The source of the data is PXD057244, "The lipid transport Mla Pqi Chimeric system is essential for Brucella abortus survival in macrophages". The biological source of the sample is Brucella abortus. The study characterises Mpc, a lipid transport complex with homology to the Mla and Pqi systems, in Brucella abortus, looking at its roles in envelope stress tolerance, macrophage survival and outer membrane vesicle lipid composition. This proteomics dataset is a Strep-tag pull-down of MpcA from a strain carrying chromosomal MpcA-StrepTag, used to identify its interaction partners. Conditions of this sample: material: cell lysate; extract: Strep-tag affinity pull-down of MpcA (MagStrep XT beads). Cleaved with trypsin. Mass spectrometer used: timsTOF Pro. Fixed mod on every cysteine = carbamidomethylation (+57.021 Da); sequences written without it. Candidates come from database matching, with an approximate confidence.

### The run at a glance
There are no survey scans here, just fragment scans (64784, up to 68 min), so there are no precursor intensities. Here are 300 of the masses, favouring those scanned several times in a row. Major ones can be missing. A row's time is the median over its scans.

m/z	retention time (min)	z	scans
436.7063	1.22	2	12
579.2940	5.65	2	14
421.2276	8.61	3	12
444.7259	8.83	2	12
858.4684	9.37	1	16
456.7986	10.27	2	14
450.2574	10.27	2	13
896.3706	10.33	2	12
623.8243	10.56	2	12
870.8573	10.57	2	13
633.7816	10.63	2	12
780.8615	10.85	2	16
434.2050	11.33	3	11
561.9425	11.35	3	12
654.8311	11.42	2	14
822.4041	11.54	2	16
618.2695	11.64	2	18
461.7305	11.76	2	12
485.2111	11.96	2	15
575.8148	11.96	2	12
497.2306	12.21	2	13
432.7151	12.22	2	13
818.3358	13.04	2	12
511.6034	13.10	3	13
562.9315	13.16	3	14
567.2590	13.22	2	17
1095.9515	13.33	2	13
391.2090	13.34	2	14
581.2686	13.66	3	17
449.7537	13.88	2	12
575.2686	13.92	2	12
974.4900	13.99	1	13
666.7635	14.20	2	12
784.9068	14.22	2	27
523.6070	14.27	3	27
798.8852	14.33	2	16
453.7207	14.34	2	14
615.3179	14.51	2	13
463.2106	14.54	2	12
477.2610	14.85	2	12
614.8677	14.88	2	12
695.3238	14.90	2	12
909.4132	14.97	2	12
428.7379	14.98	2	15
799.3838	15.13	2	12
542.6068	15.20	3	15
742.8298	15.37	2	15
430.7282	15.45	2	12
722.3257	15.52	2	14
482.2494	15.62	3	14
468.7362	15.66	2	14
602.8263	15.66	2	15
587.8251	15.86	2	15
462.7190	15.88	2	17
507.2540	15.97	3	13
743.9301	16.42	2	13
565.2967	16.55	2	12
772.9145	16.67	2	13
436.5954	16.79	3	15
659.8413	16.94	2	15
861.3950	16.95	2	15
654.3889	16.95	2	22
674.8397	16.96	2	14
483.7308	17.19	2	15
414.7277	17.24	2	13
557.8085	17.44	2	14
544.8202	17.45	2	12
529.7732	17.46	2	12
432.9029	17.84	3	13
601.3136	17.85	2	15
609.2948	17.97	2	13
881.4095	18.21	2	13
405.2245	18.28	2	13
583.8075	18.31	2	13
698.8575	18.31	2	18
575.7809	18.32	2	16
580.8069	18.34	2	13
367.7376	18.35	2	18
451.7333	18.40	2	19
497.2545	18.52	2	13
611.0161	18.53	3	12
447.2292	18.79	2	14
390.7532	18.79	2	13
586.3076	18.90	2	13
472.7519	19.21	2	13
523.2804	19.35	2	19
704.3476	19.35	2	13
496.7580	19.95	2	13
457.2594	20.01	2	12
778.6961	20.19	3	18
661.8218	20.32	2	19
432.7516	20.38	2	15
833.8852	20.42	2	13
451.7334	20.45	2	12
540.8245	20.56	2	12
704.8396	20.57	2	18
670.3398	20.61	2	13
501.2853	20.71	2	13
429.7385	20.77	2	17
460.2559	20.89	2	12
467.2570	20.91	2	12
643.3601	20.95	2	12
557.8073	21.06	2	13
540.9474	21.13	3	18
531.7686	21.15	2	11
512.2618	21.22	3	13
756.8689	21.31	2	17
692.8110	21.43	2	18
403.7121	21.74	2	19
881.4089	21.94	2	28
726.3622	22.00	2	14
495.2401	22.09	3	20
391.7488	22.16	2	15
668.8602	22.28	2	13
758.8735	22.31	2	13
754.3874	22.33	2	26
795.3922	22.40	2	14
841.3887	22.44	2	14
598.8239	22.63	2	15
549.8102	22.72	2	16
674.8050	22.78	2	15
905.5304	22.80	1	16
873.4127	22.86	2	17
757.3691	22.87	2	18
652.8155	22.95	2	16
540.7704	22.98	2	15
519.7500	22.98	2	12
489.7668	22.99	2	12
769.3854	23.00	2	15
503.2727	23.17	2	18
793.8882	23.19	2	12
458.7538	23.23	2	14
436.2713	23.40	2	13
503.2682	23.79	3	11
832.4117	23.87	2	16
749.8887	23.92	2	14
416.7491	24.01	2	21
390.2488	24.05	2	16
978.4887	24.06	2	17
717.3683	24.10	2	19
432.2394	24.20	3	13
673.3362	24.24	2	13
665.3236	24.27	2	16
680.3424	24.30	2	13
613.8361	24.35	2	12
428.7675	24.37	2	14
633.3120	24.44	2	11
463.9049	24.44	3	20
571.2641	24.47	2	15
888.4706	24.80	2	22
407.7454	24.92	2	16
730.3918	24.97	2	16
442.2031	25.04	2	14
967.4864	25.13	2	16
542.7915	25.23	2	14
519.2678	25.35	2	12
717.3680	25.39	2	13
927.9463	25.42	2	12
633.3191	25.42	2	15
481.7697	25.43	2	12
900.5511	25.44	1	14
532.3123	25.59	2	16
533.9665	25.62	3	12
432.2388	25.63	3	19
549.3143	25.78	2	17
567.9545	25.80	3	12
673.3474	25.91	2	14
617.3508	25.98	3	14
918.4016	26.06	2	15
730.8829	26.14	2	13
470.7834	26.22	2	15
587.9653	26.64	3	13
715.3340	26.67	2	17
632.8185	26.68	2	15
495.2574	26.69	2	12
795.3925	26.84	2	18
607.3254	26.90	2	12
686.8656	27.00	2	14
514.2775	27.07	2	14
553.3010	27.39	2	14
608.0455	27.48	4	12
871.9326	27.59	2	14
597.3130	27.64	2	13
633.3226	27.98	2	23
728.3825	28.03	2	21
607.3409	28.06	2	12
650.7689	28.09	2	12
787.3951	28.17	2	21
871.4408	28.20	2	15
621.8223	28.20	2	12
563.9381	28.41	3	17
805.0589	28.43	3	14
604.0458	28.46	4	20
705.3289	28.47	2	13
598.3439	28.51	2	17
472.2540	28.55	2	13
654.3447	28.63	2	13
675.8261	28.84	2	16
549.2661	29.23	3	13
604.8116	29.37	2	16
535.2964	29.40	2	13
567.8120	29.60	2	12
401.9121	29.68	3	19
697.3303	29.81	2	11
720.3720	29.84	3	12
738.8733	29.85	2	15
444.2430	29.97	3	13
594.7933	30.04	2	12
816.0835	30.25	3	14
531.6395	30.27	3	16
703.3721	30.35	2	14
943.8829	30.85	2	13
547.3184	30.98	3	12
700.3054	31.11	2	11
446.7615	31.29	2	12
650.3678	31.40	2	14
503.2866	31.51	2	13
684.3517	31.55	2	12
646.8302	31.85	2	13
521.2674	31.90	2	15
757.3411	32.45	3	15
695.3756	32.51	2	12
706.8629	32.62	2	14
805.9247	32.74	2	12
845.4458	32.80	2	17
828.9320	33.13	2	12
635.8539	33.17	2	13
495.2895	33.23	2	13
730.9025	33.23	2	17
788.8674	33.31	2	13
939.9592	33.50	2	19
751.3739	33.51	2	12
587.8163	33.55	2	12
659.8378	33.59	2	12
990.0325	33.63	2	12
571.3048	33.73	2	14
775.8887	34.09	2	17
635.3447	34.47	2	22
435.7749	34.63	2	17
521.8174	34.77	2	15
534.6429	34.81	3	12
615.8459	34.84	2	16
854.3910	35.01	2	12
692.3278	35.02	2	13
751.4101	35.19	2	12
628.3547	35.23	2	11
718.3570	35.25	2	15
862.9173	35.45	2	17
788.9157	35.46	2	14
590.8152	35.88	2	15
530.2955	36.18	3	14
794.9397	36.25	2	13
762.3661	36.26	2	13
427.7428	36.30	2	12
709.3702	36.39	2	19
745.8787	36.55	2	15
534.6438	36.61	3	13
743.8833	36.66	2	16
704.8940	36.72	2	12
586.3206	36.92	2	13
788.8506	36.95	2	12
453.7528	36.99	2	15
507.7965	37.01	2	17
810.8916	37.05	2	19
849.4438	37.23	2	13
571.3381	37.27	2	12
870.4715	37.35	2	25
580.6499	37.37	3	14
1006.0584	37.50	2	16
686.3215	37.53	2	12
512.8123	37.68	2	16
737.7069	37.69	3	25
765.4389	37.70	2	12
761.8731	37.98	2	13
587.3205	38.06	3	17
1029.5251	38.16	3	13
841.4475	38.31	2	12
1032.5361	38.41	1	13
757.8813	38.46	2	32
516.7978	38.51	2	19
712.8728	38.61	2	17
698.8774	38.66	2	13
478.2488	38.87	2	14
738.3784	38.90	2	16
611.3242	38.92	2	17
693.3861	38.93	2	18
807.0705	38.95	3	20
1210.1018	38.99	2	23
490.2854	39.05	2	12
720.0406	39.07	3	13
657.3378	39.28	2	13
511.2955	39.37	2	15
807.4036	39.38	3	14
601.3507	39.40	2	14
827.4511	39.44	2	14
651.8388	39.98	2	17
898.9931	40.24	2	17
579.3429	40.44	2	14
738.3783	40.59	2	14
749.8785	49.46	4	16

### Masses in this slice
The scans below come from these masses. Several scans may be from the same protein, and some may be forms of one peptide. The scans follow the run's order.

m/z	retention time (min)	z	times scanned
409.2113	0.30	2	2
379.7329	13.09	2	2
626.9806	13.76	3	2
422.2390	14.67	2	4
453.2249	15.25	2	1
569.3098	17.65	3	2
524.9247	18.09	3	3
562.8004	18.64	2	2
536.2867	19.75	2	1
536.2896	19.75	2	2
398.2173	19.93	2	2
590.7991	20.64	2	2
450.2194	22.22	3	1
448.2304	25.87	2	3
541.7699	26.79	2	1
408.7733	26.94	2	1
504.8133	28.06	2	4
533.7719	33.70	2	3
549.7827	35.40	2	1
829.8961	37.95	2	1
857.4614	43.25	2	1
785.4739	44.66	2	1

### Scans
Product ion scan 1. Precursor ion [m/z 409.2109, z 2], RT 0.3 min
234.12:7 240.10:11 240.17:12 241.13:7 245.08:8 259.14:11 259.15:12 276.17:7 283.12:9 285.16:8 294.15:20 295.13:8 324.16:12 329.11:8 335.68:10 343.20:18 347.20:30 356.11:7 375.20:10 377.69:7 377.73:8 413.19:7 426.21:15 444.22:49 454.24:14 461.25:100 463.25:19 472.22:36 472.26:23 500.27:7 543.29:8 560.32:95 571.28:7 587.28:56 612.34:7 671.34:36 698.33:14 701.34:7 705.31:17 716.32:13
Putative peptide: EQVNATR (98%)
Protein: Enoyl-CoA hydratase/isomerase family protein (BruAb1_0016, Q57FZ6)
Ions assigned:
234.12 7 unassigned
240.10 11 b2-H2O
240.17 12 unassigned
241.13 7 unassigned
245.08 8 unassigned
259.14 11 y2-NH3
259.15 12 unassigned
276.17 7 y2
283.12 9 unassigned
285.16 8 int(VNA)
294.15 20 unassigned
295.13 8 unassigned
324.16 12 unassigned
329.11 8 unassigned
335.68 10 y6-H2O++
343.20 18 unassigned
347.20 30 y3
356.11 7 unassigned
375.20 10 unassigned
377.69 7 unassigned
377.73 8 unassigned
413.19 7 unassigned
426.21 15 unassigned
444.22 49 y4-NH3
454.24 14 unassigned
461.25 100 y4
463.25 19 unassigned
472.22 36 unassigned
472.26 23 unassigned
500.27 7 unassigned
543.29 8 y5-NH3
560.32 95 y5
571.28 7 unassigned
587.28 56 unassigned
612.34 7 unassigned
671.34 36 y6-NH3
698.33 14 unassigned
701.34 7 unassigned
705.31 17 unassigned
716.32 13 unassigned

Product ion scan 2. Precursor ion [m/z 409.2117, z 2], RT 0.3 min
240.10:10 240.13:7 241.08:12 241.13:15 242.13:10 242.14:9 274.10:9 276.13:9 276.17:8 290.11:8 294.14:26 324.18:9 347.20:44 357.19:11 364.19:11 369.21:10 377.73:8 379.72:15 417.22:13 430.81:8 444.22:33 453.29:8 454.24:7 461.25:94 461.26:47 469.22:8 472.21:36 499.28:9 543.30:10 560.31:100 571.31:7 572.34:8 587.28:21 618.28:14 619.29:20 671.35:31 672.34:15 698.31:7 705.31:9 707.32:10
The same precursor as scan 1 and at about the same time. Shared peaks include scan 1's y2, y3, y4 and y5.
Putative peptide: EQVNATR (99%)
Protein: Enoyl-CoA hydratase/isomerase family protein (BruAb1_0016, Q57FZ6)
Ions assigned:
240.10 10 b2-H2O
240.13 7 unassigned
241.08 12 b2-NH3
241.13 15 unassigned
242.13 10 unassigned
242.14 9 unassigned
274.10 9 unassigned
276.13 9 unassigned
276.17 8 y2
290.11 8 unassigned
294.14 26 unassigned
324.18 9 unassigned
347.20 44 y3
357.19 11 unassigned
364.19 11 unassigned
369.21 10 unassigned
377.73 8 unassigned
379.72 15 unassigned
417.22 13 unassigned
430.81 8 unassigned
444.22 33 y4-NH3
453.29 8 unassigned
454.24 7 unassigned
461.25 94 y4
461.26 47 unassigned
469.22 8 unassigned
472.21 36 unassigned
499.28 9 unassigned
543.30 10 unassigned
560.31 100 y5
571.31 7 unassigned
572.34 8 unassigned
587.28 21 unassigned
618.28 14 unassigned
619.29 20 unassigned
671.35 31 y6-NH3
672.34 15 unassigned
698.31 7 unassigned
705.31 9 unassigned
707.32 10 unassigned

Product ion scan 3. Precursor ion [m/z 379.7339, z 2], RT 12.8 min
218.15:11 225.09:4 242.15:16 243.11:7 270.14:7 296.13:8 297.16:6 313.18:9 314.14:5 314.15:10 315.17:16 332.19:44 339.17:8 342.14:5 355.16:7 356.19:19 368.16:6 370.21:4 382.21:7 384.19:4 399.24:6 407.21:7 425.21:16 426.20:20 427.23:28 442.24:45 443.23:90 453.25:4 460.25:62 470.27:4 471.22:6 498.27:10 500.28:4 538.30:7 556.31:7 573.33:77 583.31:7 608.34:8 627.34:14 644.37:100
Putative peptide: not identified

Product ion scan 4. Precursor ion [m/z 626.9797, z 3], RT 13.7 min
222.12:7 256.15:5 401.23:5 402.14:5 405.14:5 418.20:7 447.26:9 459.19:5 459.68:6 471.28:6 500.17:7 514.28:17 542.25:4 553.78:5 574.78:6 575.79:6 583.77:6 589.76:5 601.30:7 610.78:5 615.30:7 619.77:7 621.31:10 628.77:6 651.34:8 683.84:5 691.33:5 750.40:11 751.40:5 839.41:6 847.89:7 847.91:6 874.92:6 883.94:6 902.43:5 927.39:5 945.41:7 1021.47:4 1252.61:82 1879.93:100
Putative peptide: LASARPGTMEDVHNQPR (90%)
Protein: Deoxyguanosinetriphosphate triphosphohydrolase-like protein (BruAb1_0888, Q57DN1)
Ions assigned:
222.12 7 unassigned
256.15 5 unassigned
401.23 5 unassigned
402.14 5 unassigned
405.14 5 unassigned
418.20 7 unassigned
447.26 9 unassigned
459.19 5 unassigned
459.68 6 unassigned
471.28 6 unassigned
500.17 7 unassigned
514.28 17 y4
542.25 4 unassigned
553.78 5 unassigned
574.78 6 unassigned
575.79 6 unassigned
583.77 6 unassigned
589.76 5 unassigned
601.30 7 unassigned
610.78 5 unassigned
615.30 7 unassigned
619.77 7 unassigned
621.31 10 prec-NH3+++
628.77 6 unassigned
651.34 8 y5
683.84 5 unassigned
691.33 5 unassigned
750.40 11 y6
751.40 5 unassigned
839.41 6 y15-NH3++
847.89 7 unassigned
847.91 6 y15++
874.92 6 y16-NH3++
883.94 6 unassigned
902.43 5 unassigned
927.39 5 unassigned
945.41 7 unassigned
1021.47 4 unassigned
1252.61 82 unassigned
1879.93 100 unassigned

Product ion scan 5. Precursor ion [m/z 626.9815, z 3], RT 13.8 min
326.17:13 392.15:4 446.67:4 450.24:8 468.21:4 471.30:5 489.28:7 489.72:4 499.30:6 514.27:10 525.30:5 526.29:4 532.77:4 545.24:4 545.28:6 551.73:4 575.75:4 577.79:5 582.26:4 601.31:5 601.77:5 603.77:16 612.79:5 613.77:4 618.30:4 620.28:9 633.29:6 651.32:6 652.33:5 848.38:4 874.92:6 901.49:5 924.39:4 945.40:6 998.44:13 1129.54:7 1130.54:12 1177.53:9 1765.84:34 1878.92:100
Putative peptide: LASARPGTMEDVHNQPR (90%)
Protein: Deoxyguanosinetriphosphate triphosphohydrolase-like protein (BruAb1_0888, Q57DN1)
Ions assigned:
326.17 13 y5++
392.15 4 unassigned
446.67 4 unassigned
450.24 8 unassigned
468.21 4 unassigned
471.30 5 unassigned
489.28 7 unassigned
489.72 4 unassigned
499.30 6 b5
514.27 10 y4
525.30 5 unassigned
526.29 4 unassigned
532.77 4 unassigned
545.24 4 unassigned
545.28 6 unassigned
551.73 4 unassigned
575.75 4 unassigned
577.79 5 unassigned
582.26 4 unassigned
601.31 5 unassigned
601.77 5 unassigned
603.77 16 unassigned
612.79 5 unassigned
613.77 4 unassigned
618.30 4 unassigned
620.28 9 unassigned
633.29 6 y11-H2O++
651.32 6 y5
652.33 5 unassigned
848.38 4 unassigned
874.92 6 y16-NH3++
901.49 5 unassigned
924.39 4 unassigned
945.40 6 unassigned
998.44 13 unassigned
1129.54 7 b11
1130.54 12 unassigned
1177.53 9 unassigned
1765.84 34 y16
1878.92 100 prec

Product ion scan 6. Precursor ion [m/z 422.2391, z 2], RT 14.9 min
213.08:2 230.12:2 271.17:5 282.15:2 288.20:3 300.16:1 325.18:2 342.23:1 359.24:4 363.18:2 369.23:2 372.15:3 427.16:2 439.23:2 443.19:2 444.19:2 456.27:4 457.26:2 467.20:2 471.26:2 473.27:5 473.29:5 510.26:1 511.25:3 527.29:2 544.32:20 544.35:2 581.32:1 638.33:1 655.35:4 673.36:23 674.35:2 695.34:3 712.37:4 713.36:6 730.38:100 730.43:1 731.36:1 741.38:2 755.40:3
Putative peptide: IGEANALR (99%)
Protein: Enoyl-CoA hydratase/isomerase family protein (BruAb1_0016, Q57FZ6)
Ions assigned:
213.08 2 unassigned
230.12 2 unassigned
271.17 5 y2-NH3
282.15 2 b3-H2O
288.20 3 y2
300.16 1 b3
325.18 2 unassigned
342.23 1 unassigned
359.24 4 y3
363.18 2 unassigned
369.23 2 unassigned
372.15 3 int(GEAN)
427.16 2 unassigned
439.23 2 unassigned
443.19 2 unassigned
444.19 2 unassigned
456.27 4 unassigned
457.26 2 unassigned
467.20 2 unassigned
471.26 2 unassigned
473.27 5 unassigned
473.29 5 y4
510.26 1 unassigned
511.25 3 unassigned
527.29 2 y5-NH3
544.32 20 y5
544.35 2 unassigned
581.32 1 unassigned
638.33 1 unassigned
655.35 4 y6-H2O
673.36 23 y6
674.35 2 unassigned
695.34 3 unassigned
712.37 4 y7-H2O
713.36 6 y7-NH3
730.38 100 y7
730.43 1 unassigned
731.36 1 unassigned
741.38 2 unassigned
755.40 3 unassigned

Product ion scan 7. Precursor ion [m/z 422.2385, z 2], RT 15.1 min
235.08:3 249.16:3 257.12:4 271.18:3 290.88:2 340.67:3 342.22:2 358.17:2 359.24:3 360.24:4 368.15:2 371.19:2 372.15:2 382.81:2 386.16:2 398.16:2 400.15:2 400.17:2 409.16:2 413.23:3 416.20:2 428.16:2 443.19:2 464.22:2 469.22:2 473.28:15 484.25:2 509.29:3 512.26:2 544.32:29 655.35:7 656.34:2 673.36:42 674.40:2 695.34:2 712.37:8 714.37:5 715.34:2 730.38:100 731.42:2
The same precursor as scan 6 and at about the same time. Recurring here: scan 6's y3, y4, y5, y6 and y7.
Putative peptide: IGEANALR (99%)
Protein: Enoyl-CoA hydratase/isomerase family protein (BruAb1_0016, Q57FZ6)
Ions assigned:
235.08 3 unassigned
249.16 3 unassigned
257.12 4 unassigned
271.18 3 y2-NH3
290.88 2 unassigned
340.67 3 unassigned
342.22 2 y3-NH3
358.17 2 unassigned
359.24 3 y3
360.24 4 unassigned
368.15 2 unassigned
371.19 2 b4
372.15 2 int(GEAN)
382.81 2 unassigned
386.16 2 unassigned
398.16 2 unassigned
400.15 2 unassigned
400.17 2 unassigned
409.16 2 unassigned
413.23 3 prec-H2O++
416.20 2 unassigned
428.16 2 unassigned
443.19 2 unassigned
464.22 2 unassigned
469.22 2 unassigned
473.28 15 y4
484.25 2 unassigned
509.29 3 unassigned
512.26 2 unassigned
544.32 29 y5
655.35 7 y6-H2O
656.34 2 y6-NH3
673.36 42 y6
674.40 2 unassigned
695.34 2 unassigned
712.37 8 y7-H2O
714.37 5 unassigned
715.34 2 unassigned
730.38 100 y7
731.42 2 unassigned

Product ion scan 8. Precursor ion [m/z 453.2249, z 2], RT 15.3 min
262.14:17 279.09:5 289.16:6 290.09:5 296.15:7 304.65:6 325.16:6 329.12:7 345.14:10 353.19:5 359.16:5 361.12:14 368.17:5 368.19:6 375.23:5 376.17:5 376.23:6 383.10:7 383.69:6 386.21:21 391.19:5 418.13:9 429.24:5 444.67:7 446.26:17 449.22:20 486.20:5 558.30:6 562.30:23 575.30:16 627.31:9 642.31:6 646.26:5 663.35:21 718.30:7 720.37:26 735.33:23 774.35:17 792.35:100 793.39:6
Putative peptide: LGCEALDK (99%)
Protein: Deoxyguanosinetriphosphate triphosphohydrolase-like protein (BruAb1_0888, Q57DN1)
Ions assigned:
262.14 17 y2
279.09 5 unassigned
289.16 6 unassigned
290.09 5 unassigned
296.15 7 unassigned
304.65 6 unassigned
325.16 6 unassigned
329.12 7 unassigned
345.14 10 unassigned
353.19 5 unassigned
359.16 5 y6-H2O++
361.12 14 int(CEA)
368.17 5 y6++
368.19 6 unassigned
375.23 5 y3
376.17 5 unassigned
376.23 6 unassigned
383.10 7 unassigned
383.69 6 unassigned
386.21 21 unassigned
391.19 5 unassigned
418.13 9 unassigned
429.24 5 unassigned
444.67 7 unassigned
446.26 17 y4
449.22 20 unassigned
486.20 5 unassigned
558.30 6 unassigned
562.30 23 unassigned
575.30 16 y5
627.31 9 unassigned
642.31 6 unassigned
646.26 5 unassigned
663.35 21 unassigned
718.30 7 y6-NH3
720.37 26 unassigned
735.33 23 y6
774.35 17 y7-H2O
792.35 100 y7
793.39 6 unassigned
Probable co-eluting peptide: DAGTLGNMK (2+), giving y4 = 449.22, y5 = 562.30, y6 = 663.35, y7 = 720.37

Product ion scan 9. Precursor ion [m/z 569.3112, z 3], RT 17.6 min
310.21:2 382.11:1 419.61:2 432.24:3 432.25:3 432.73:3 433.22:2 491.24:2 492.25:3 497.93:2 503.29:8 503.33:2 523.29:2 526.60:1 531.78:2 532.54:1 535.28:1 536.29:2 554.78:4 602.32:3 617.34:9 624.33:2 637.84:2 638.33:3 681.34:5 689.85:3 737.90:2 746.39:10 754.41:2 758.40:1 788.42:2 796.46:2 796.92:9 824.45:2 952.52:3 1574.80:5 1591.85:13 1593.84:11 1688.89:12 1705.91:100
Putative peptide: LTLNRPEQHNALSGR (99%)
Protein: Enoyl-CoA hydratase/isomerase family protein (BruAb1_0016, Q57FZ6)
Ions assigned:
310.21 2 b3-H2O
382.11 1 unassigned
419.61 2 unassigned
432.24 3 unassigned
432.25 3 y4
432.73 3 y8-H2O++
433.22 2 y8-NH3++
491.24 2 unassigned
492.25 3 unassigned
497.93 2 y13+++
503.29 8 y5
503.33 2 unassigned
523.29 2 unassigned
526.60 1 unassigned
531.78 2 unassigned
532.54 1 unassigned
535.28 1 unassigned
536.29 2 b9-H2O++
554.78 4 y10++
602.32 3 b10++
617.34 9 y6
624.33 2 unassigned
637.84 2 b11++
638.33 3 unassigned
681.34 5 y12-NH3++
689.85 3 y12++
737.90 2 b13++
746.39 10 y13++
754.41 2 y7
758.40 1 unassigned
788.42 2 y14-NH3++
796.46 2 a7
796.92 9 y14++
824.45 2 b7
952.52 3 b8
1574.80 5 y14-H2O
1591.85 13 unassigned
1593.84 11 unassigned
1688.89 12 unassigned
1705.91 100 prec

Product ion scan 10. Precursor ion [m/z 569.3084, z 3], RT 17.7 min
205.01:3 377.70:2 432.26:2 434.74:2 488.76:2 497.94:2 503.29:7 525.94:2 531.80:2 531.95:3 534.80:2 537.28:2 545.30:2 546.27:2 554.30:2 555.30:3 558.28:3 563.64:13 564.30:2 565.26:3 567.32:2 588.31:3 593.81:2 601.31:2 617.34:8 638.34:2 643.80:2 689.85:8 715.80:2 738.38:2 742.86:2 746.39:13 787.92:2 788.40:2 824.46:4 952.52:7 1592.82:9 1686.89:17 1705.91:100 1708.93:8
Same precursor as scan 9 and at about the same time. Recurring here: scan 9's b7, b8, y4, y5, y6, y12++ and y13++.
Putative peptide: LTLNRPEQHNALSGR (99%)
Protein: Enoyl-CoA hydratase/isomerase family protein (BruAb1_0016, Q57FZ6)
Ions assigned:
205.01 3 unassigned
377.70 2 y7++
432.26 2 y4
434.74 2 unassigned
488.76 2 unassigned
497.94 2 unassigned
503.29 7 y5
525.94 2 unassigned
531.80 2 unassigned
531.95 3 unassigned
534.80 2 unassigned
537.28 2 unassigned
545.30 2 b9++
546.27 2 y10-NH3++
554.30 2 unassigned
555.30 3 unassigned
558.28 3 unassigned
563.64 13 prec-NH3+++
564.30 2 unassigned
565.26 3 unassigned
567.32 2 unassigned
588.31 3 unassigned
593.81 2 b10-NH3++
601.31 2 unassigned
617.34 8 y6
638.34 2 unassigned
643.80 2 unassigned
689.85 8 y12++
715.80 2 unassigned
738.38 2 unassigned
742.86 2 unassigned
746.39 13 y13++
787.92 2 unassigned
788.40 2 y14-NH3++
824.46 4 b7
952.52 7 b8
1592.82 9 y14
1686.89 17 unassigned
1705.91 100 prec
1708.93 8 unassigned

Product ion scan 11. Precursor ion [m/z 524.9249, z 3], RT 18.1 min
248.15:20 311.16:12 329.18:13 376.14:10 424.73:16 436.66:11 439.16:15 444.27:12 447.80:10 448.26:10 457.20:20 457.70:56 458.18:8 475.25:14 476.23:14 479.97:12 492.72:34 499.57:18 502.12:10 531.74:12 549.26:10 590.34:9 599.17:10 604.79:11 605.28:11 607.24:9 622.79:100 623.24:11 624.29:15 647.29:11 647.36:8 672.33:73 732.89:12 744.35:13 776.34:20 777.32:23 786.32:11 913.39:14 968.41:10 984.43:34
Putative peptide: TQVFIAHEGDHYR (99%)
Protein: Deoxyguanosinetriphosphate triphosphohydrolase-like protein (BruAb1_0888, Q57DN1)
Ions assigned:
248.15 20 unassigned
311.16 12 unassigned
329.18 13 b3
376.14 10 unassigned
424.73 16 unassigned
436.66 11 unassigned
439.16 15 unassigned
444.27 12 unassigned
447.80 10 unassigned
448.26 10 unassigned
457.20 20 y7++
457.70 56 unassigned
458.18 8 unassigned
475.25 14 y3
476.23 14 unassigned
479.97 12 unassigned
492.72 34 y8++
499.57 18 unassigned
502.12 10 unassigned
531.74 12 unassigned
549.26 10 y9++
590.34 9 unassigned
599.17 10 unassigned
604.79 11 unassigned
605.28 11 unassigned
607.24 9 unassigned
622.79 100 y10++
623.24 11 unassigned
624.29 15 unassigned
647.29 11 y5
647.36 8 unassigned
672.33 73 y11++
732.89 12 unassigned
744.35 13 unassigned
776.34 20 y6
777.32 23 unassigned
786.32 11 unassigned
913.39 14 y7
968.41 10 unassigned
984.43 34 y8

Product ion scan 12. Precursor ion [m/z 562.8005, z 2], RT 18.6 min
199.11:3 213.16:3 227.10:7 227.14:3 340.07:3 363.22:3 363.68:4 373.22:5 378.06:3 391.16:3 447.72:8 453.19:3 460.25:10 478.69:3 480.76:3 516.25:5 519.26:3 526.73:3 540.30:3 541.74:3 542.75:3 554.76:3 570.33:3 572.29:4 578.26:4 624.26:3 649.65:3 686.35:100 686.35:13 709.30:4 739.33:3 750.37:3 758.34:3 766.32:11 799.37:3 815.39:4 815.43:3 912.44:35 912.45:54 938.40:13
Putative peptide: LVPEPESPTR (99%)
Protein: Deoxyguanosinetriphosphate triphosphohydrolase-like protein (BruAb1_0888, Q57DN1)
Ions assigned:
199.11 3 int(PT)
213.16 3 b2
227.10 7 int(PE)
227.14 3 unassigned
340.07 3 unassigned
363.22 3 unassigned
363.68 4 unassigned
373.22 5 y3
378.06 3 unassigned
391.16 3 unassigned
447.72 8 y8-H2O++
453.19 3 int(PEPE)
460.25 10 y4
478.69 3 unassigned
480.76 3 unassigned
516.25 5 unassigned
519.26 3 unassigned
526.73 3 unassigned
540.30 3 unassigned
541.74 3 unassigned
542.75 3 unassigned
554.76 3 unassigned
570.33 3 unassigned
572.29 4 unassigned
578.26 4 unassigned
624.26 3 unassigned
649.65 3 unassigned
686.35 100 y6
686.35 13 unassigned
709.30 4 unassigned
739.33 3 unassigned
750.37 3 unassigned
758.34 3 unassigned
766.32 11 unassigned
799.37 3 unassigned
815.39 4 y7
815.43 3 unassigned
912.44 35 unassigned
912.45 54 y8
938.40 13 unassigned

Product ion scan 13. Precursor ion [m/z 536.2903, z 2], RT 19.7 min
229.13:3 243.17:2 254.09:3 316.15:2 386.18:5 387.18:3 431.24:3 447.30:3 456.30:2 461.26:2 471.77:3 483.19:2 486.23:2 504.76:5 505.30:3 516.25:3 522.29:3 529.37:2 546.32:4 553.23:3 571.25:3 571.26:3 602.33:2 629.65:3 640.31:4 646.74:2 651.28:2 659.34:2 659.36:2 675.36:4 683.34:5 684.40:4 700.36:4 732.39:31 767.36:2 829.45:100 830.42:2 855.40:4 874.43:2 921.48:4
Putative peptide: ELPGETGQLK (99%)
Protein: Transcriptional regulator, hypothetical (BruAb1_1185, Q57CW1)
Ions assigned:
229.13 3 unassigned
243.17 2 y2-NH3
254.09 3 unassigned
316.15 2 unassigned
386.18 5 unassigned
387.18 3 unassigned
431.24 3 unassigned
447.30 3 unassigned
456.30 2 unassigned
461.26 2 unassigned
471.77 3 y9++
483.19 2 unassigned
486.23 2 unassigned
504.76 5 unassigned
505.30 3 unassigned
516.25 3 unassigned
522.29 3 unassigned
529.37 2 unassigned
546.32 4 y5
553.23 3 unassigned
571.25 3 unassigned
571.26 3 unassigned
602.33 2 unassigned
629.65 3 unassigned
640.31 4 unassigned
646.74 2 unassigned
651.28 2 unassigned
659.34 2 unassigned
659.36 2 unassigned
675.36 4 unassigned
683.34 5 unassigned
684.40 4 unassigned
700.36 4 unassigned
732.39 31 y7
767.36 2 unassigned
829.45 100 y8
830.42 2 unassigned
855.40 4 unassigned
874.43 2 unassigned
921.48 4 unassigned

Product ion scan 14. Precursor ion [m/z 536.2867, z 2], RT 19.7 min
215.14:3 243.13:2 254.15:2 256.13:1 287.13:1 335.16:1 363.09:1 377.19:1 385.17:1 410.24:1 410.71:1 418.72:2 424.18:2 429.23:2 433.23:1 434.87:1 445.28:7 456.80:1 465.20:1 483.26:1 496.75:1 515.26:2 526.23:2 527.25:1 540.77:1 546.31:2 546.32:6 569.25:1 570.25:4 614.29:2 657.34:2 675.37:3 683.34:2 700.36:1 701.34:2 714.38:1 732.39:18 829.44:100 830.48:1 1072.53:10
The same precursor as scan 13 and at about the same time. Recurring here: scan 13's y5, y7 and y8.
Putative peptide: ELPGETGQLK (99%)
Protein: Transcriptional regulator, hypothetical (BruAb1_1185, Q57CW1)
Ions assigned:
215.14 3 a2
243.13 2 b2
254.15 2 unassigned
256.13 1 unassigned
287.13 1 int(TGQ)
335.16 1 unassigned
363.09 1 unassigned
377.19 1 unassigned
385.17 1 int(PGET)
410.24 1 unassigned
410.71 1 unassigned
418.72 2 unassigned
424.18 2 unassigned
429.23 2 unassigned
433.23 1 unassigned
434.87 1 unassigned
445.28 7 y4
456.80 1 unassigned
465.20 1 unassigned
483.26 1 unassigned
496.75 1 unassigned
515.26 2 unassigned
526.23 2 unassigned
527.25 1 unassigned
540.77 1 unassigned
546.31 2 unassigned
546.32 6 y5
569.25 1 unassigned
570.25 4 int(PGETGQ)
614.29 2 unassigned
657.34 2 unassigned
675.37 3 y6
683.34 2 unassigned
700.36 1 unassigned
701.34 2 unassigned
714.38 1 y7-H2O
732.39 18 y7
829.44 100 y8
830.48 1 unassigned
1072.53 10 unassigned

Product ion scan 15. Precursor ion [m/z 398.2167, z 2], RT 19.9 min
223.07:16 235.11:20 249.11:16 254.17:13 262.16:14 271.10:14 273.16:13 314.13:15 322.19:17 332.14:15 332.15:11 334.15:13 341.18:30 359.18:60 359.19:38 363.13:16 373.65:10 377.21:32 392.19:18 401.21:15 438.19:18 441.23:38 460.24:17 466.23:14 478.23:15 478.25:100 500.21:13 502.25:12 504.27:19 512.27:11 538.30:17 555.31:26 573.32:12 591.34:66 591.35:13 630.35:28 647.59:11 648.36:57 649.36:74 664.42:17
Putative peptide: FGLTETK (98%)
Protein: Enoyl-CoA hydratase/isomerase family protein (BruAb1_0016, Q57FZ6)
Ions assigned:
223.07 16 unassigned
235.11 20 unassigned
249.11 16 unassigned
254.17 13 unassigned
262.16 14 unassigned
271.10 14 unassigned
273.16 13 unassigned
314.13 15 unassigned
322.19 17 unassigned
332.14 15 unassigned
332.15 11 unassigned
334.15 13 unassigned
341.18 30 unassigned
359.18 60 unassigned
359.19 38 y3-H2O
363.13 16 unassigned
373.65 10 unassigned
377.21 32 y3
392.19 18 unassigned
401.21 15 unassigned
438.19 18 unassigned
441.23 38 unassigned
460.24 17 y4-H2O
466.23 14 unassigned
478.23 15 unassigned
478.25 100 y4
500.21 13 unassigned
502.25 12 unassigned
504.27 19 unassigned
512.27 11 unassigned
538.30 17 unassigned
555.31 26 unassigned
573.32 12 y5-H2O
591.34 66 y5
591.35 13 unassigned
630.35 28 y6-H2O
647.59 11 unassigned
648.36 57 y6
649.36 74 unassigned
664.42 17 unassigned

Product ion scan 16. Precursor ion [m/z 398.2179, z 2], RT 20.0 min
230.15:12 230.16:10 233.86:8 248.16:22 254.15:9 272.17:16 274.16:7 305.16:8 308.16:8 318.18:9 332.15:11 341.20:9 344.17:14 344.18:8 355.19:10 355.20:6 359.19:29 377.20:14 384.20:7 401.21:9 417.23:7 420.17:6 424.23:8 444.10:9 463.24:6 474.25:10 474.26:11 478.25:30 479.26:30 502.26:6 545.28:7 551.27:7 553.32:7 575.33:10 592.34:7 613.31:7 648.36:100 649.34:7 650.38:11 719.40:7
The same precursor as scan 15 and at about the same time. The peaks in common include scan 15's y3, y4 and y6.
Putative peptide: FGLTETK (98%)
Protein: Enoyl-CoA hydratase/isomerase family protein (BruAb1_0016, Q57FZ6)
Ions assigned:
230.15 12 y2-H2O
230.16 10 unassigned
233.86 8 unassigned
248.16 22 y2
254.15 9 unassigned
272.17 16 unassigned
274.16 7 unassigned
305.16 8 unassigned
308.16 8 unassigned
318.18 9 b3
332.15 11 int(TET)
341.20 9 unassigned
344.17 14 unassigned
344.18 8 int(LTE)
355.19 10 unassigned
355.20 6 unassigned
359.19 29 y3-H2O
377.20 14 y3
384.20 7 unassigned
401.21 9 int(GLTE)
417.23 7 unassigned
420.17 6 unassigned
424.23 8 unassigned
444.10 9 unassigned
463.24 6 unassigned
474.25 10 unassigned
474.26 11 unassigned
478.25 30 y4
479.26 30 unassigned
502.26 6 unassigned
545.28 7 unassigned
551.27 7 unassigned
553.32 7 unassigned
575.33 10 unassigned
592.34 7 unassigned
613.31 7 unassigned
648.36 100 y6
649.34 7 unassigned
650.38 11 unassigned
719.40 7 unassigned

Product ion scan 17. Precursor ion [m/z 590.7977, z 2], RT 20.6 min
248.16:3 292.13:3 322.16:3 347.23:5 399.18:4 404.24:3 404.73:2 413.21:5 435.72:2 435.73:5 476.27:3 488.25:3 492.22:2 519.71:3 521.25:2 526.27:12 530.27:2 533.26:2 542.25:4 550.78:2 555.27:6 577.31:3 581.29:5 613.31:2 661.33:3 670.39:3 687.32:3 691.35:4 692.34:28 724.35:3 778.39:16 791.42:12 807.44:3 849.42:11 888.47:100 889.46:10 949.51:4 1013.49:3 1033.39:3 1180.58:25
Putative peptide: APYASNPAFSR (90%)
Protein: Deoxyguanosinetriphosphate triphosphohydrolase-like protein (BruAb1_0888, Q57DN1)
Ions assigned:
248.16 3 unassigned
292.13 3 unassigned
322.16 3 unassigned
347.23 5 unassigned
399.18 4 unassigned
404.24 3 unassigned
404.73 2 unassigned
413.21 5 unassigned
435.72 2 unassigned
435.73 5 unassigned
476.27 3 unassigned
488.25 3 unassigned
492.22 2 unassigned
519.71 3 unassigned
521.25 2 unassigned
526.27 12 unassigned
530.27 2 unassigned
533.26 2 unassigned
542.25 4 unassigned
550.78 2 unassigned
555.27 6 y10++
577.31 3 y5
581.29 5 unassigned
613.31 2 unassigned
661.33 3 unassigned
670.39 3 unassigned
687.32 3 unassigned
691.35 4 y6
692.34 28 unassigned
724.35 3 unassigned
778.39 16 y7
791.42 12 unassigned
807.44 3 unassigned
849.42 11 y8
888.47 100 unassigned
889.46 10 unassigned
949.51 4 unassigned
1013.49 3 unassigned
1033.39 3 unassigned
1180.58 25 prec
Probable co-eluting peptide: AGYPVTDEVTK (2+), giving y2 = 248.16, b3 = 292.13, y3 = 347.23, y4 = 476.27, b5 = 488.25, y6 = 692.34, y7 = 791.42, y8 = 888.47

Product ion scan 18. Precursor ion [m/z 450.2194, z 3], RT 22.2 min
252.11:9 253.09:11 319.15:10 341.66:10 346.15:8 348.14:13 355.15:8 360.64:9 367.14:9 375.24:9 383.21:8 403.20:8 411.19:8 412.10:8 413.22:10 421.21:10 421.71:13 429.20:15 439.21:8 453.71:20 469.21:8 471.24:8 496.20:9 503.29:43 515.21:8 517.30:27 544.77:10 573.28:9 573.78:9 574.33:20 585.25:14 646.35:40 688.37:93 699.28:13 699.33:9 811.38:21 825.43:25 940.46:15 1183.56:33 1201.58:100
Putative peptide: FGGFDHNAQSLR (99%)
Protein: Deoxyguanosinetriphosphate triphosphohydrolase-like protein (BruAb1_0888, Q57DN1)
Ions assigned:
252.11 9 unassigned
253.09 11 unassigned
319.15 10 unassigned
341.66 10 unassigned
346.15 8 unassigned
348.14 13 unassigned
355.15 8 unassigned
360.64 9 unassigned
367.14 9 unassigned
375.24 9 y3
383.21 8 unassigned
403.20 8 unassigned
411.19 8 unassigned
412.10 8 unassigned
413.22 10 y7++
421.21 10 unassigned
421.71 13 unassigned
429.20 15 unassigned
439.21 8 unassigned
453.71 20 unassigned
469.21 8 unassigned
471.24 8 unassigned
496.20 9 unassigned
503.29 43 y4
515.21 8 unassigned
517.30 27 unassigned
544.77 10 unassigned
573.28 9 unassigned
573.78 9 unassigned
574.33 20 y5
585.25 14 unassigned
646.35 40 unassigned
688.37 93 y6
699.28 13 unassigned
699.33 9 unassigned
811.38 21 unassigned
825.43 25 y7
940.46 15 y8
1183.56 33 y11-H2O
1201.58 100 y11

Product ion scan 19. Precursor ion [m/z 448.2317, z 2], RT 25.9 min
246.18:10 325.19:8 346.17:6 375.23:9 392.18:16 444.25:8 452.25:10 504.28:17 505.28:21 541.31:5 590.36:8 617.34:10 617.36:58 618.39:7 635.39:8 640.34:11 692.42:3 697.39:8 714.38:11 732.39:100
Putative peptide: YDLELSR (99%)
Protein: Deoxyguanosinetriphosphate triphosphohydrolase-like protein (BruAb1_0888, Q57DN1)
Ions assigned:
246.18 10 unassigned
325.19 8 unassigned
346.17 6 unassigned
375.23 9 y3
392.18 16 b3
444.25 8 unassigned
452.25 10 unassigned
504.28 17 y4
505.28 21 unassigned
541.31 5 unassigned
590.36 8 unassigned
617.34 10 unassigned
617.36 58 y5
618.39 7 unassigned
635.39 8 unassigned
640.34 11 unassigned
692.42 3 unassigned
697.39 8 unassigned
714.38 11 y6-H2O
732.39 100 y6

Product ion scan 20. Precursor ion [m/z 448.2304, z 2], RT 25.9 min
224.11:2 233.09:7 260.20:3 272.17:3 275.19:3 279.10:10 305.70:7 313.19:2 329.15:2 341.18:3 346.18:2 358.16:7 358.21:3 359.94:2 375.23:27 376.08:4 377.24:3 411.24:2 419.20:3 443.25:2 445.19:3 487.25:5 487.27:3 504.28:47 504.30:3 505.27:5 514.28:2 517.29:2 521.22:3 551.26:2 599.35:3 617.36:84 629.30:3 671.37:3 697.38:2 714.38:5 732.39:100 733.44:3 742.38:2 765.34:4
The same precursor as scan 19 and at about the same time. The peaks in common include scan 19's y3, y4, y5 and y6.
Putative peptide: YDLELSR (99%)
Protein: Deoxyguanosinetriphosphate triphosphohydrolase-like protein (BruAb1_0888, Q57DN1)
Ions assigned:
224.11 2 unassigned
233.09 7 unassigned
260.20 3 unassigned
272.17 3 unassigned
275.19 3 unassigned
279.10 10 b2
305.70 7 unassigned
313.19 2 unassigned
329.15 2 unassigned
341.18 3 unassigned
346.18 2 unassigned
358.16 7 unassigned
358.21 3 y3-NH3
359.94 2 unassigned
375.23 27 y3
376.08 4 unassigned
377.24 3 unassigned
411.24 2 unassigned
419.20 3 unassigned
443.25 2 int(LELS)
445.19 3 unassigned
487.25 5 y4-NH3
487.27 3 unassigned
504.28 47 y4
504.30 3 unassigned
505.27 5 unassigned
514.28 2 unassigned
517.29 2 unassigned
521.22 3 b4
551.26 2 unassigned
599.35 3 y5-H2O
617.36 84 y5
629.30 3 unassigned
671.37 3 unassigned
697.38 2 unassigned
714.38 5 y6-H2O
732.39 100 y6
733.44 3 unassigned
742.38 2 unassigned
765.34 4 unassigned

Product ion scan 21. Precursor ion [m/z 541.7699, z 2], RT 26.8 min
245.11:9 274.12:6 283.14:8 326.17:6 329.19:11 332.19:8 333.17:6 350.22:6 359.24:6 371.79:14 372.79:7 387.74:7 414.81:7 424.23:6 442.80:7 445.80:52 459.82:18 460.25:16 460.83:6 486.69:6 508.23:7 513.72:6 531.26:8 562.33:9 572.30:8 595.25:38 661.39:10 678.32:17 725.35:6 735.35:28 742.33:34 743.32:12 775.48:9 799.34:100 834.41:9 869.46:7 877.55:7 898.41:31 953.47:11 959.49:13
Putative peptide: ALVGFSDAM[Oxidation]R (90%)
Protein: Deoxyguanosinetriphosphate triphosphohydrolase-like protein (BruAb1_0888, Q57DN1)
Ions assigned:
245.11 9 unassigned
274.12 6 unassigned
283.14 8 unassigned
326.17 6 unassigned
329.19 11 y3-CH4SO
332.19 8 unassigned
333.17 6 unassigned
350.22 6 unassigned
359.24 6 unassigned
371.79 14 unassigned
372.79 7 unassigned
387.74 7 unassigned
414.81 7 unassigned
424.23 6 unassigned
442.80 7 unassigned
445.80 52 unassigned
459.82 18 unassigned
460.25 16 unassigned
460.83 6 unassigned
486.69 6 unassigned
508.23 7 unassigned
513.72 6 unassigned
531.26 8 unassigned
562.33 9 unassigned
572.30 8 unassigned
595.25 38 y5
661.39 10 unassigned
678.32 17 y6-CH4SO
725.35 6 unassigned
735.35 28 y7-CH4SO
742.33 34 y6
743.32 12 unassigned
775.48 9 unassigned
799.34 100 y7
834.41 9 y8-CH4SO
869.46 7 unassigned
877.55 7 unassigned
898.41 31 y8
953.47 11 unassigned
959.49 13 unassigned

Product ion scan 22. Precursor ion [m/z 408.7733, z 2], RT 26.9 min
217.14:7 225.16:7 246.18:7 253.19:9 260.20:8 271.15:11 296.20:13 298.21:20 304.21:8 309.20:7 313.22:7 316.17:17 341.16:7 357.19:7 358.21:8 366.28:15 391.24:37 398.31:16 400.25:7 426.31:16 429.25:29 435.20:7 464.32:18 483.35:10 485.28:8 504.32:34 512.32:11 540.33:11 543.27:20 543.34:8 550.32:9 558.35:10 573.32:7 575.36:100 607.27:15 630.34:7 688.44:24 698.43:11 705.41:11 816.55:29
Putative peptide: KLALMLK (99%)
Protein: Enoyl-CoA hydratase/isomerase family protein (BruAb1_0016, Q57FZ6)
Ions assigned:
217.14 7 unassigned
225.16 7 b2-NH3
246.18 7 unassigned
253.19 9 unassigned
260.20 8 y2
271.15 11 unassigned
296.20 13 b3-NH3
298.21 20 int(LAL)
304.21 8 unassigned
309.20 7 unassigned
313.22 7 b3
316.17 17 int(ALM)
341.16 7 unassigned
357.19 7 unassigned
358.21 8 int(LML)
366.28 15 unassigned
391.24 37 y3
398.31 16 a4
400.25 7 unassigned
426.31 16 b4
429.25 29 int(LALM)
435.20 7 unassigned
464.32 18 unassigned
483.35 10 unassigned
485.28 8 unassigned
504.32 34 y4
512.32 11 unassigned
540.33 11 b5-NH3
543.27 20 unassigned
543.34 8 unassigned
550.32 9 unassigned
558.35 10 unassigned
573.32 7 unassigned
575.36 100 y5
607.27 15 unassigned
630.34 7 unassigned
688.44 24 y6
698.43 11 unassigned
705.41 11 unassigned
816.55 29 unassigned

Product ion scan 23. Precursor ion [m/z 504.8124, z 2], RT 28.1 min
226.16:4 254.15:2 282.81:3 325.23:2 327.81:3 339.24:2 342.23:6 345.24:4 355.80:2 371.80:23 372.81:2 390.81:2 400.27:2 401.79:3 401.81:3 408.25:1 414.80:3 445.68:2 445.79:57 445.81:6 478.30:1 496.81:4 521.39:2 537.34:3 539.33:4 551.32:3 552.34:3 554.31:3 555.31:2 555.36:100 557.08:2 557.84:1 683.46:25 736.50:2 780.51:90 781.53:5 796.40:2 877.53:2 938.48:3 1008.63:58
Putative peptide: DLPKPLIGR (90%)
Protein: Enoyl-CoA hydratase/isomerase family protein (BruAb1_0016, Q57FZ6)
Ions assigned:
226.16 4 unassigned
254.15 2 unassigned
282.81 3 unassigned
325.23 2 unassigned
327.81 3 unassigned
339.24 2 int(LPK)
342.23 6 y6++
345.24 4 unassigned
355.80 2 unassigned
371.80 23 unassigned
372.81 2 unassigned
390.81 2 unassigned
400.27 2 unassigned
401.79 3 unassigned
401.81 3 unassigned
408.25 1 unassigned
414.80 3 unassigned
445.68 2 unassigned
445.79 57 unassigned
445.81 6 unassigned
478.30 1 unassigned
496.81 4 unassigned
521.39 2 unassigned
537.34 3 unassigned
539.33 4 unassigned
551.32 3 b5
552.34 3 unassigned
554.31 3 unassigned
555.31 2 unassigned
555.36 100 y5
557.08 2 unassigned
557.84 1 unassigned
683.46 25 y6
736.50 2 unassigned
780.51 90 y7
781.53 5 unassigned
796.40 2 unassigned
877.53 2 unassigned
938.48 3 unassigned
1008.63 58 prec

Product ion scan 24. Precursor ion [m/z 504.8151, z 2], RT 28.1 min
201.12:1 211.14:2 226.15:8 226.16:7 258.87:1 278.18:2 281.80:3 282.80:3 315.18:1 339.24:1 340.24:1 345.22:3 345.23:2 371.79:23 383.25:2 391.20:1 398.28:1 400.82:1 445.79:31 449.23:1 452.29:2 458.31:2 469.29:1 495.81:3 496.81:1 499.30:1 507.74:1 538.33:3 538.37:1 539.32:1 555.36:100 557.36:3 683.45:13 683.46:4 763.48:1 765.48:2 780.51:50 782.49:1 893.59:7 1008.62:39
Same precursor as scan 23 and at about the same time. The peaks in common include that scan's y5, y6 and y7.
Putative peptide: DLPKPLIGR (99%)
Protein: Enoyl-CoA hydratase/isomerase family protein (BruAb1_0016, Q57FZ6)
Ions assigned:
201.12 1 a2
211.14 2 int(LP)
226.15 8 int(PK)
226.16 7 unassigned
258.87 1 unassigned
278.18 2 y5++
281.80 3 unassigned
282.80 3 unassigned
315.18 1 unassigned
339.24 1 int(LPK)
340.24 1 unassigned
345.22 3 unassigned
345.23 2 y3
371.79 23 unassigned
383.25 2 unassigned
391.20 1 unassigned
398.28 1 unassigned
400.82 1 unassigned
445.79 31 unassigned
449.23 1 unassigned
452.29 2 unassigned
458.31 2 y4
469.29 1 unassigned
495.81 3 prec-H2O++
496.81 1 unassigned
499.30 1 unassigned
507.74 1 unassigned
538.33 3 y5-NH3
538.37 1 unassigned
539.32 1 unassigned
555.36 100 y5
557.36 3 unassigned
683.45 13 unassigned
683.46 4 y6
763.48 1 y7-NH3
765.48 2 unassigned
780.51 50 y7
782.49 1 unassigned
893.59 7 y8
1008.62 39 prec

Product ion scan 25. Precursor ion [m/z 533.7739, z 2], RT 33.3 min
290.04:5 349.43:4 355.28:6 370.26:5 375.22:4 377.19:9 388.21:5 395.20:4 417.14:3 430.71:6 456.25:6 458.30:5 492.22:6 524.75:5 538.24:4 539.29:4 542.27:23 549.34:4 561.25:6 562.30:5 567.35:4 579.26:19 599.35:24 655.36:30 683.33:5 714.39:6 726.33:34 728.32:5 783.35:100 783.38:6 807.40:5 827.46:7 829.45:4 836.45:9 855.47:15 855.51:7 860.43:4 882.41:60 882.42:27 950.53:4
Compared with scan 21, this peptide measures about 15.99 Da lighter. Moved by the same mass: scan 21's y5 to 579.26, y6 to 726.33, y7 to 783.35, y8 to 882.41.
Putative peptide: ALVGFSDAMR (99%)
Protein: Deoxyguanosinetriphosphate triphosphohydrolase-like protein (BruAb1_0888, Q57DN1)
Ions assigned:
290.04 5 unassigned
349.43 4 unassigned
355.28 6 unassigned
370.26 5 unassigned
375.22 4 unassigned
377.19 9 y3
388.21 5 unassigned
395.20 4 unassigned
417.14 3 unassigned
430.71 6 unassigned
456.25 6 unassigned
458.30 5 unassigned
492.22 6 y4
524.75 5 unassigned
538.24 4 unassigned
539.29 4 unassigned
542.27 23 unassigned
549.34 4 unassigned
561.25 6 y5-H2O
562.30 5 unassigned
567.35 4 unassigned
579.26 19 y5
599.35 24 unassigned
655.36 30 unassigned
683.33 5 unassigned
714.39 6 unassigned
726.33 34 y6
728.32 5 unassigned
783.35 100 y7
783.38 6 unassigned
807.40 5 unassigned
827.46 7 unassigned
829.45 4 unassigned
836.45 9 unassigned
855.47 15 unassigned
855.51 7 unassigned
860.43 4 unassigned
882.41 60 y8
882.42 27 unassigned
950.53 4 unassigned

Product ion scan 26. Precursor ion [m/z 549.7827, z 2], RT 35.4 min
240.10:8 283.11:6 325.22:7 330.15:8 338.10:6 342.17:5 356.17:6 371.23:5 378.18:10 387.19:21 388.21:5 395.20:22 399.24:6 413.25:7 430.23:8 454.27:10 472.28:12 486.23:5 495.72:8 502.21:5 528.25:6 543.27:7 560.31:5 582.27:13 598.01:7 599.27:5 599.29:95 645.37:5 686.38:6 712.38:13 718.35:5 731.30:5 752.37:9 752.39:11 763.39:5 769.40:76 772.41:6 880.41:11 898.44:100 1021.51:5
Putative peptide: SLEGIGFGYR (99%)
Protein: Deoxyguanosinetriphosphate triphosphohydrolase-like protein (BruAb1_0888, Q57DN1)
Ions assigned:
240.10 8 unassigned
283.11 6 unassigned
325.22 7 unassigned
330.15 8 unassigned
338.10 6 unassigned
342.17 5 unassigned
356.17 6 unassigned
371.23 5 unassigned
378.18 10 y3-NH3
387.19 21 b4
388.21 5 unassigned
395.20 22 y3
399.24 6 unassigned
413.25 7 unassigned
430.23 8 unassigned
454.27 10 unassigned
472.28 12 unassigned
486.23 5 unassigned
495.72 8 unassigned
502.21 5 unassigned
528.25 6 unassigned
543.27 7 unassigned
560.31 5 unassigned
582.27 13 y5-NH3
598.01 7 unassigned
599.27 5 unassigned
599.29 95 y5
645.37 5 unassigned
686.38 6 unassigned
712.38 13 y6
718.35 5 unassigned
731.30 5 unassigned
752.37 9 y7-NH3
752.39 11 unassigned
763.39 5 unassigned
769.40 76 y7
772.41 6 unassigned
880.41 11 unassigned
898.44 100 y8
1021.51 5 unassigned

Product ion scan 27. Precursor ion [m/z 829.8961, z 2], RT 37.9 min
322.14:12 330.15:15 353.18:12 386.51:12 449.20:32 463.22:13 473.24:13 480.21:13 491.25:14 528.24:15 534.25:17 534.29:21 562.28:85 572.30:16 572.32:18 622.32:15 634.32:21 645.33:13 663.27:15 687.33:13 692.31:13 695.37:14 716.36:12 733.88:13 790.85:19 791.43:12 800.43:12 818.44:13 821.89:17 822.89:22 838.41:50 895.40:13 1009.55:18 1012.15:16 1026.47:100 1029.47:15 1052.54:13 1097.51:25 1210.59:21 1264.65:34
Putative peptide: VADYLAGMTDNYAVR (90%)
Protein: Deoxyguanosinetriphosphate triphosphohydrolase-like protein (BruAb1_0888, Q57DN1)
Ions assigned:
322.14 12 unassigned
330.15 15 unassigned
353.18 12 unassigned
386.51 12 unassigned
449.20 32 b4
463.22 13 unassigned
473.24 13 unassigned
480.21 13 unassigned
491.25 14 y4-NH3
528.24 15 unassigned
534.25 17 unassigned
534.29 21 a5
562.28 85 b5
572.30 16 unassigned
572.32 18 unassigned
622.32 15 y5
634.32 21 unassigned
645.33 13 unassigned
663.27 15 unassigned
687.33 13 y12++
692.31 13 unassigned
695.37 14 unassigned
716.36 12 unassigned
733.88 13 unassigned
790.85 19 unassigned
791.43 12 unassigned
800.43 12 unassigned
818.44 13 unassigned
821.89 17 unassigned
822.89 22 unassigned
838.41 50 y7
895.40 13 unassigned
1009.55 18 unassigned
1012.15 16 unassigned
1026.47 100 y9
1029.47 15 unassigned
1052.54 13 unassigned
1097.51 25 y10
1210.59 21 y11
1264.65 34 unassigned

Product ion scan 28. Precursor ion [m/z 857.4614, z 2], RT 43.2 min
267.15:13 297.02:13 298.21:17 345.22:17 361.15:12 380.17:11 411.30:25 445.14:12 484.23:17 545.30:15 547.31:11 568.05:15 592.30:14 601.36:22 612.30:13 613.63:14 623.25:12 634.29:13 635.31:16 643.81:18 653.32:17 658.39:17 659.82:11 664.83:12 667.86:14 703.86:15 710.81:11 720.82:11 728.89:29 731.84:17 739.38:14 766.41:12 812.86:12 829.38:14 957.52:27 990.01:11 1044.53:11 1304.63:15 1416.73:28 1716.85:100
Putative peptide: no reliable match

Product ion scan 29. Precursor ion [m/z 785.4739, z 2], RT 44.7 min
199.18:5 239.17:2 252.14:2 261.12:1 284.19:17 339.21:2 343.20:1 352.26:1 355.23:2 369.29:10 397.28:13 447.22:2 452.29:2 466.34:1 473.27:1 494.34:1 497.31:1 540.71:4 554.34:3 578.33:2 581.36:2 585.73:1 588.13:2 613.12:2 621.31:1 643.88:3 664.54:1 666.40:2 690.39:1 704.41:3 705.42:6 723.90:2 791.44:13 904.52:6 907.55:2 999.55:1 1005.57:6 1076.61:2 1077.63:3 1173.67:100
Putative peptide: LGLIPATISPYVVAR (99%)
Protein: Enoyl-CoA hydratase/isomerase family protein (BruAb1_0016, Q57FZ6)
Ions assigned:
199.18 5 unassigned
239.17 2 unassigned
252.14 2 unassigned
261.12 1 int(PY)
284.19 17 b3
339.21 2 unassigned
343.20 1 unassigned
352.26 1 unassigned
355.23 2 unassigned
369.29 10 a4
397.28 13 b4
447.22 2 int(SPYV)
452.29 2 unassigned
466.34 1 a5
473.27 1 unassigned
494.34 1 b5
497.31 1 unassigned
540.71 4 unassigned
554.34 3 unassigned
578.33 2 y11-H2O++
581.36 2 unassigned
585.73 1 unassigned
588.13 2 unassigned
613.12 2 unassigned
621.31 1 unassigned
643.88 3 y12++
664.54 1 unassigned
666.40 2 unassigned
690.39 1 unassigned
704.41 3 y6
705.42 6 unassigned
723.90 2 unassigned
791.44 13 y7
904.52 6 y8
907.55 2 unassigned
999.55 1 unassigned
1005.57 6 y9
1076.61 2 y10
1077.63 3 unassigned
1173.67 100 y11

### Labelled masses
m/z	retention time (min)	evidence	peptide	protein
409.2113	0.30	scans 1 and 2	EQVNATR	Enoyl-CoA hydratase/isomerase family protein (Q57FZ6)
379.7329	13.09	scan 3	unknown	-
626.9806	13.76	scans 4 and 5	LASARPGTMEDVHNQPR	BruAb1_0888
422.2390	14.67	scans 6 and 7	IGEANALR	Enoyl-CoA hydratase/isomerase family protein (Q57FZ6)
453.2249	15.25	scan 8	LGCEALDK	BruAb1_0888
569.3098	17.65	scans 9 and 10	LTLNRPEQHNALSGR	Enoyl-CoA hydratase/isomerase family protein (Q57FZ6)
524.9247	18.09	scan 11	TQVFIAHEGDHYR	BruAb1_0888
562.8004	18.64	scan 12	LVPEPESPTR	BruAb1_0888
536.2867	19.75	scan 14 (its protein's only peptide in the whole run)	ELPGETGQLK	Transcriptional regulator, hypothetical (Q57CW1) (rests on one peptide)
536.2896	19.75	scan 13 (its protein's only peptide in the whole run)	ELPGETGQLK	Transcriptional regulator, hypothetical (Q57CW1) (rests on one peptide)
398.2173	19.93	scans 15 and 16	FGLTETK	Enoyl-CoA hydratase/isomerase family protein (Q57FZ6)
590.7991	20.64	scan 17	APYASNPAFSR	BruAb1_0888
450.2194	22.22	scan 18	FGGFDHNAQSLR	BruAb1_0888
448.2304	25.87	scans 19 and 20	YDLELSR	BruAb1_0888
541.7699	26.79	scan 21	ALVGFSDAM[Oxidation]R	BruAb1_0888
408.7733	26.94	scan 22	KLALMLK	Enoyl-CoA hydratase/isomerase family protein (Q57FZ6)
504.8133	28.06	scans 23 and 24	DLPKPLIGR	Enoyl-CoA hydratase/isomerase family protein (Q57FZ6)
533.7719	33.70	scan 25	ALVGFSDAMR	BruAb1_0888
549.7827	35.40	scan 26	SLEGIGFGYR	BruAb1_0888
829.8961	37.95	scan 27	VADYLAGMTDNYAVR	BruAb1_0888
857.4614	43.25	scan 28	unknown	-
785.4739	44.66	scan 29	LGLIPATISPYVVAR	Enoyl-CoA hydratase/isomerase family protein (Q57FZ6)

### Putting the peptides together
- Scans 1, 2, 6, 7, 9, 10, 15, 16, 22, 23, 24 and 29: 7 peptides of Enoyl-CoA hydratase/isomerase family protein (BruAb1_0016, Q57FZ6). These scans cover residues 19-33, 74-80, 89-95, 99-107 and 134-163 of its 264 residues.
- Scans 4, 5, 8, 11, 12, 17, 18, 19, 20, 21, 25, 26 and 27: 10 peptides of Deoxyguanosinetriphosphate triphosphohydrolase-like protein (BruAb1_0888, Q57DN1). These scans cover residues 2-11, 14-24, 27-36, 59-71, 127-138, 193-199, 284-310, 361-368 and 375-389 of its 402 residues.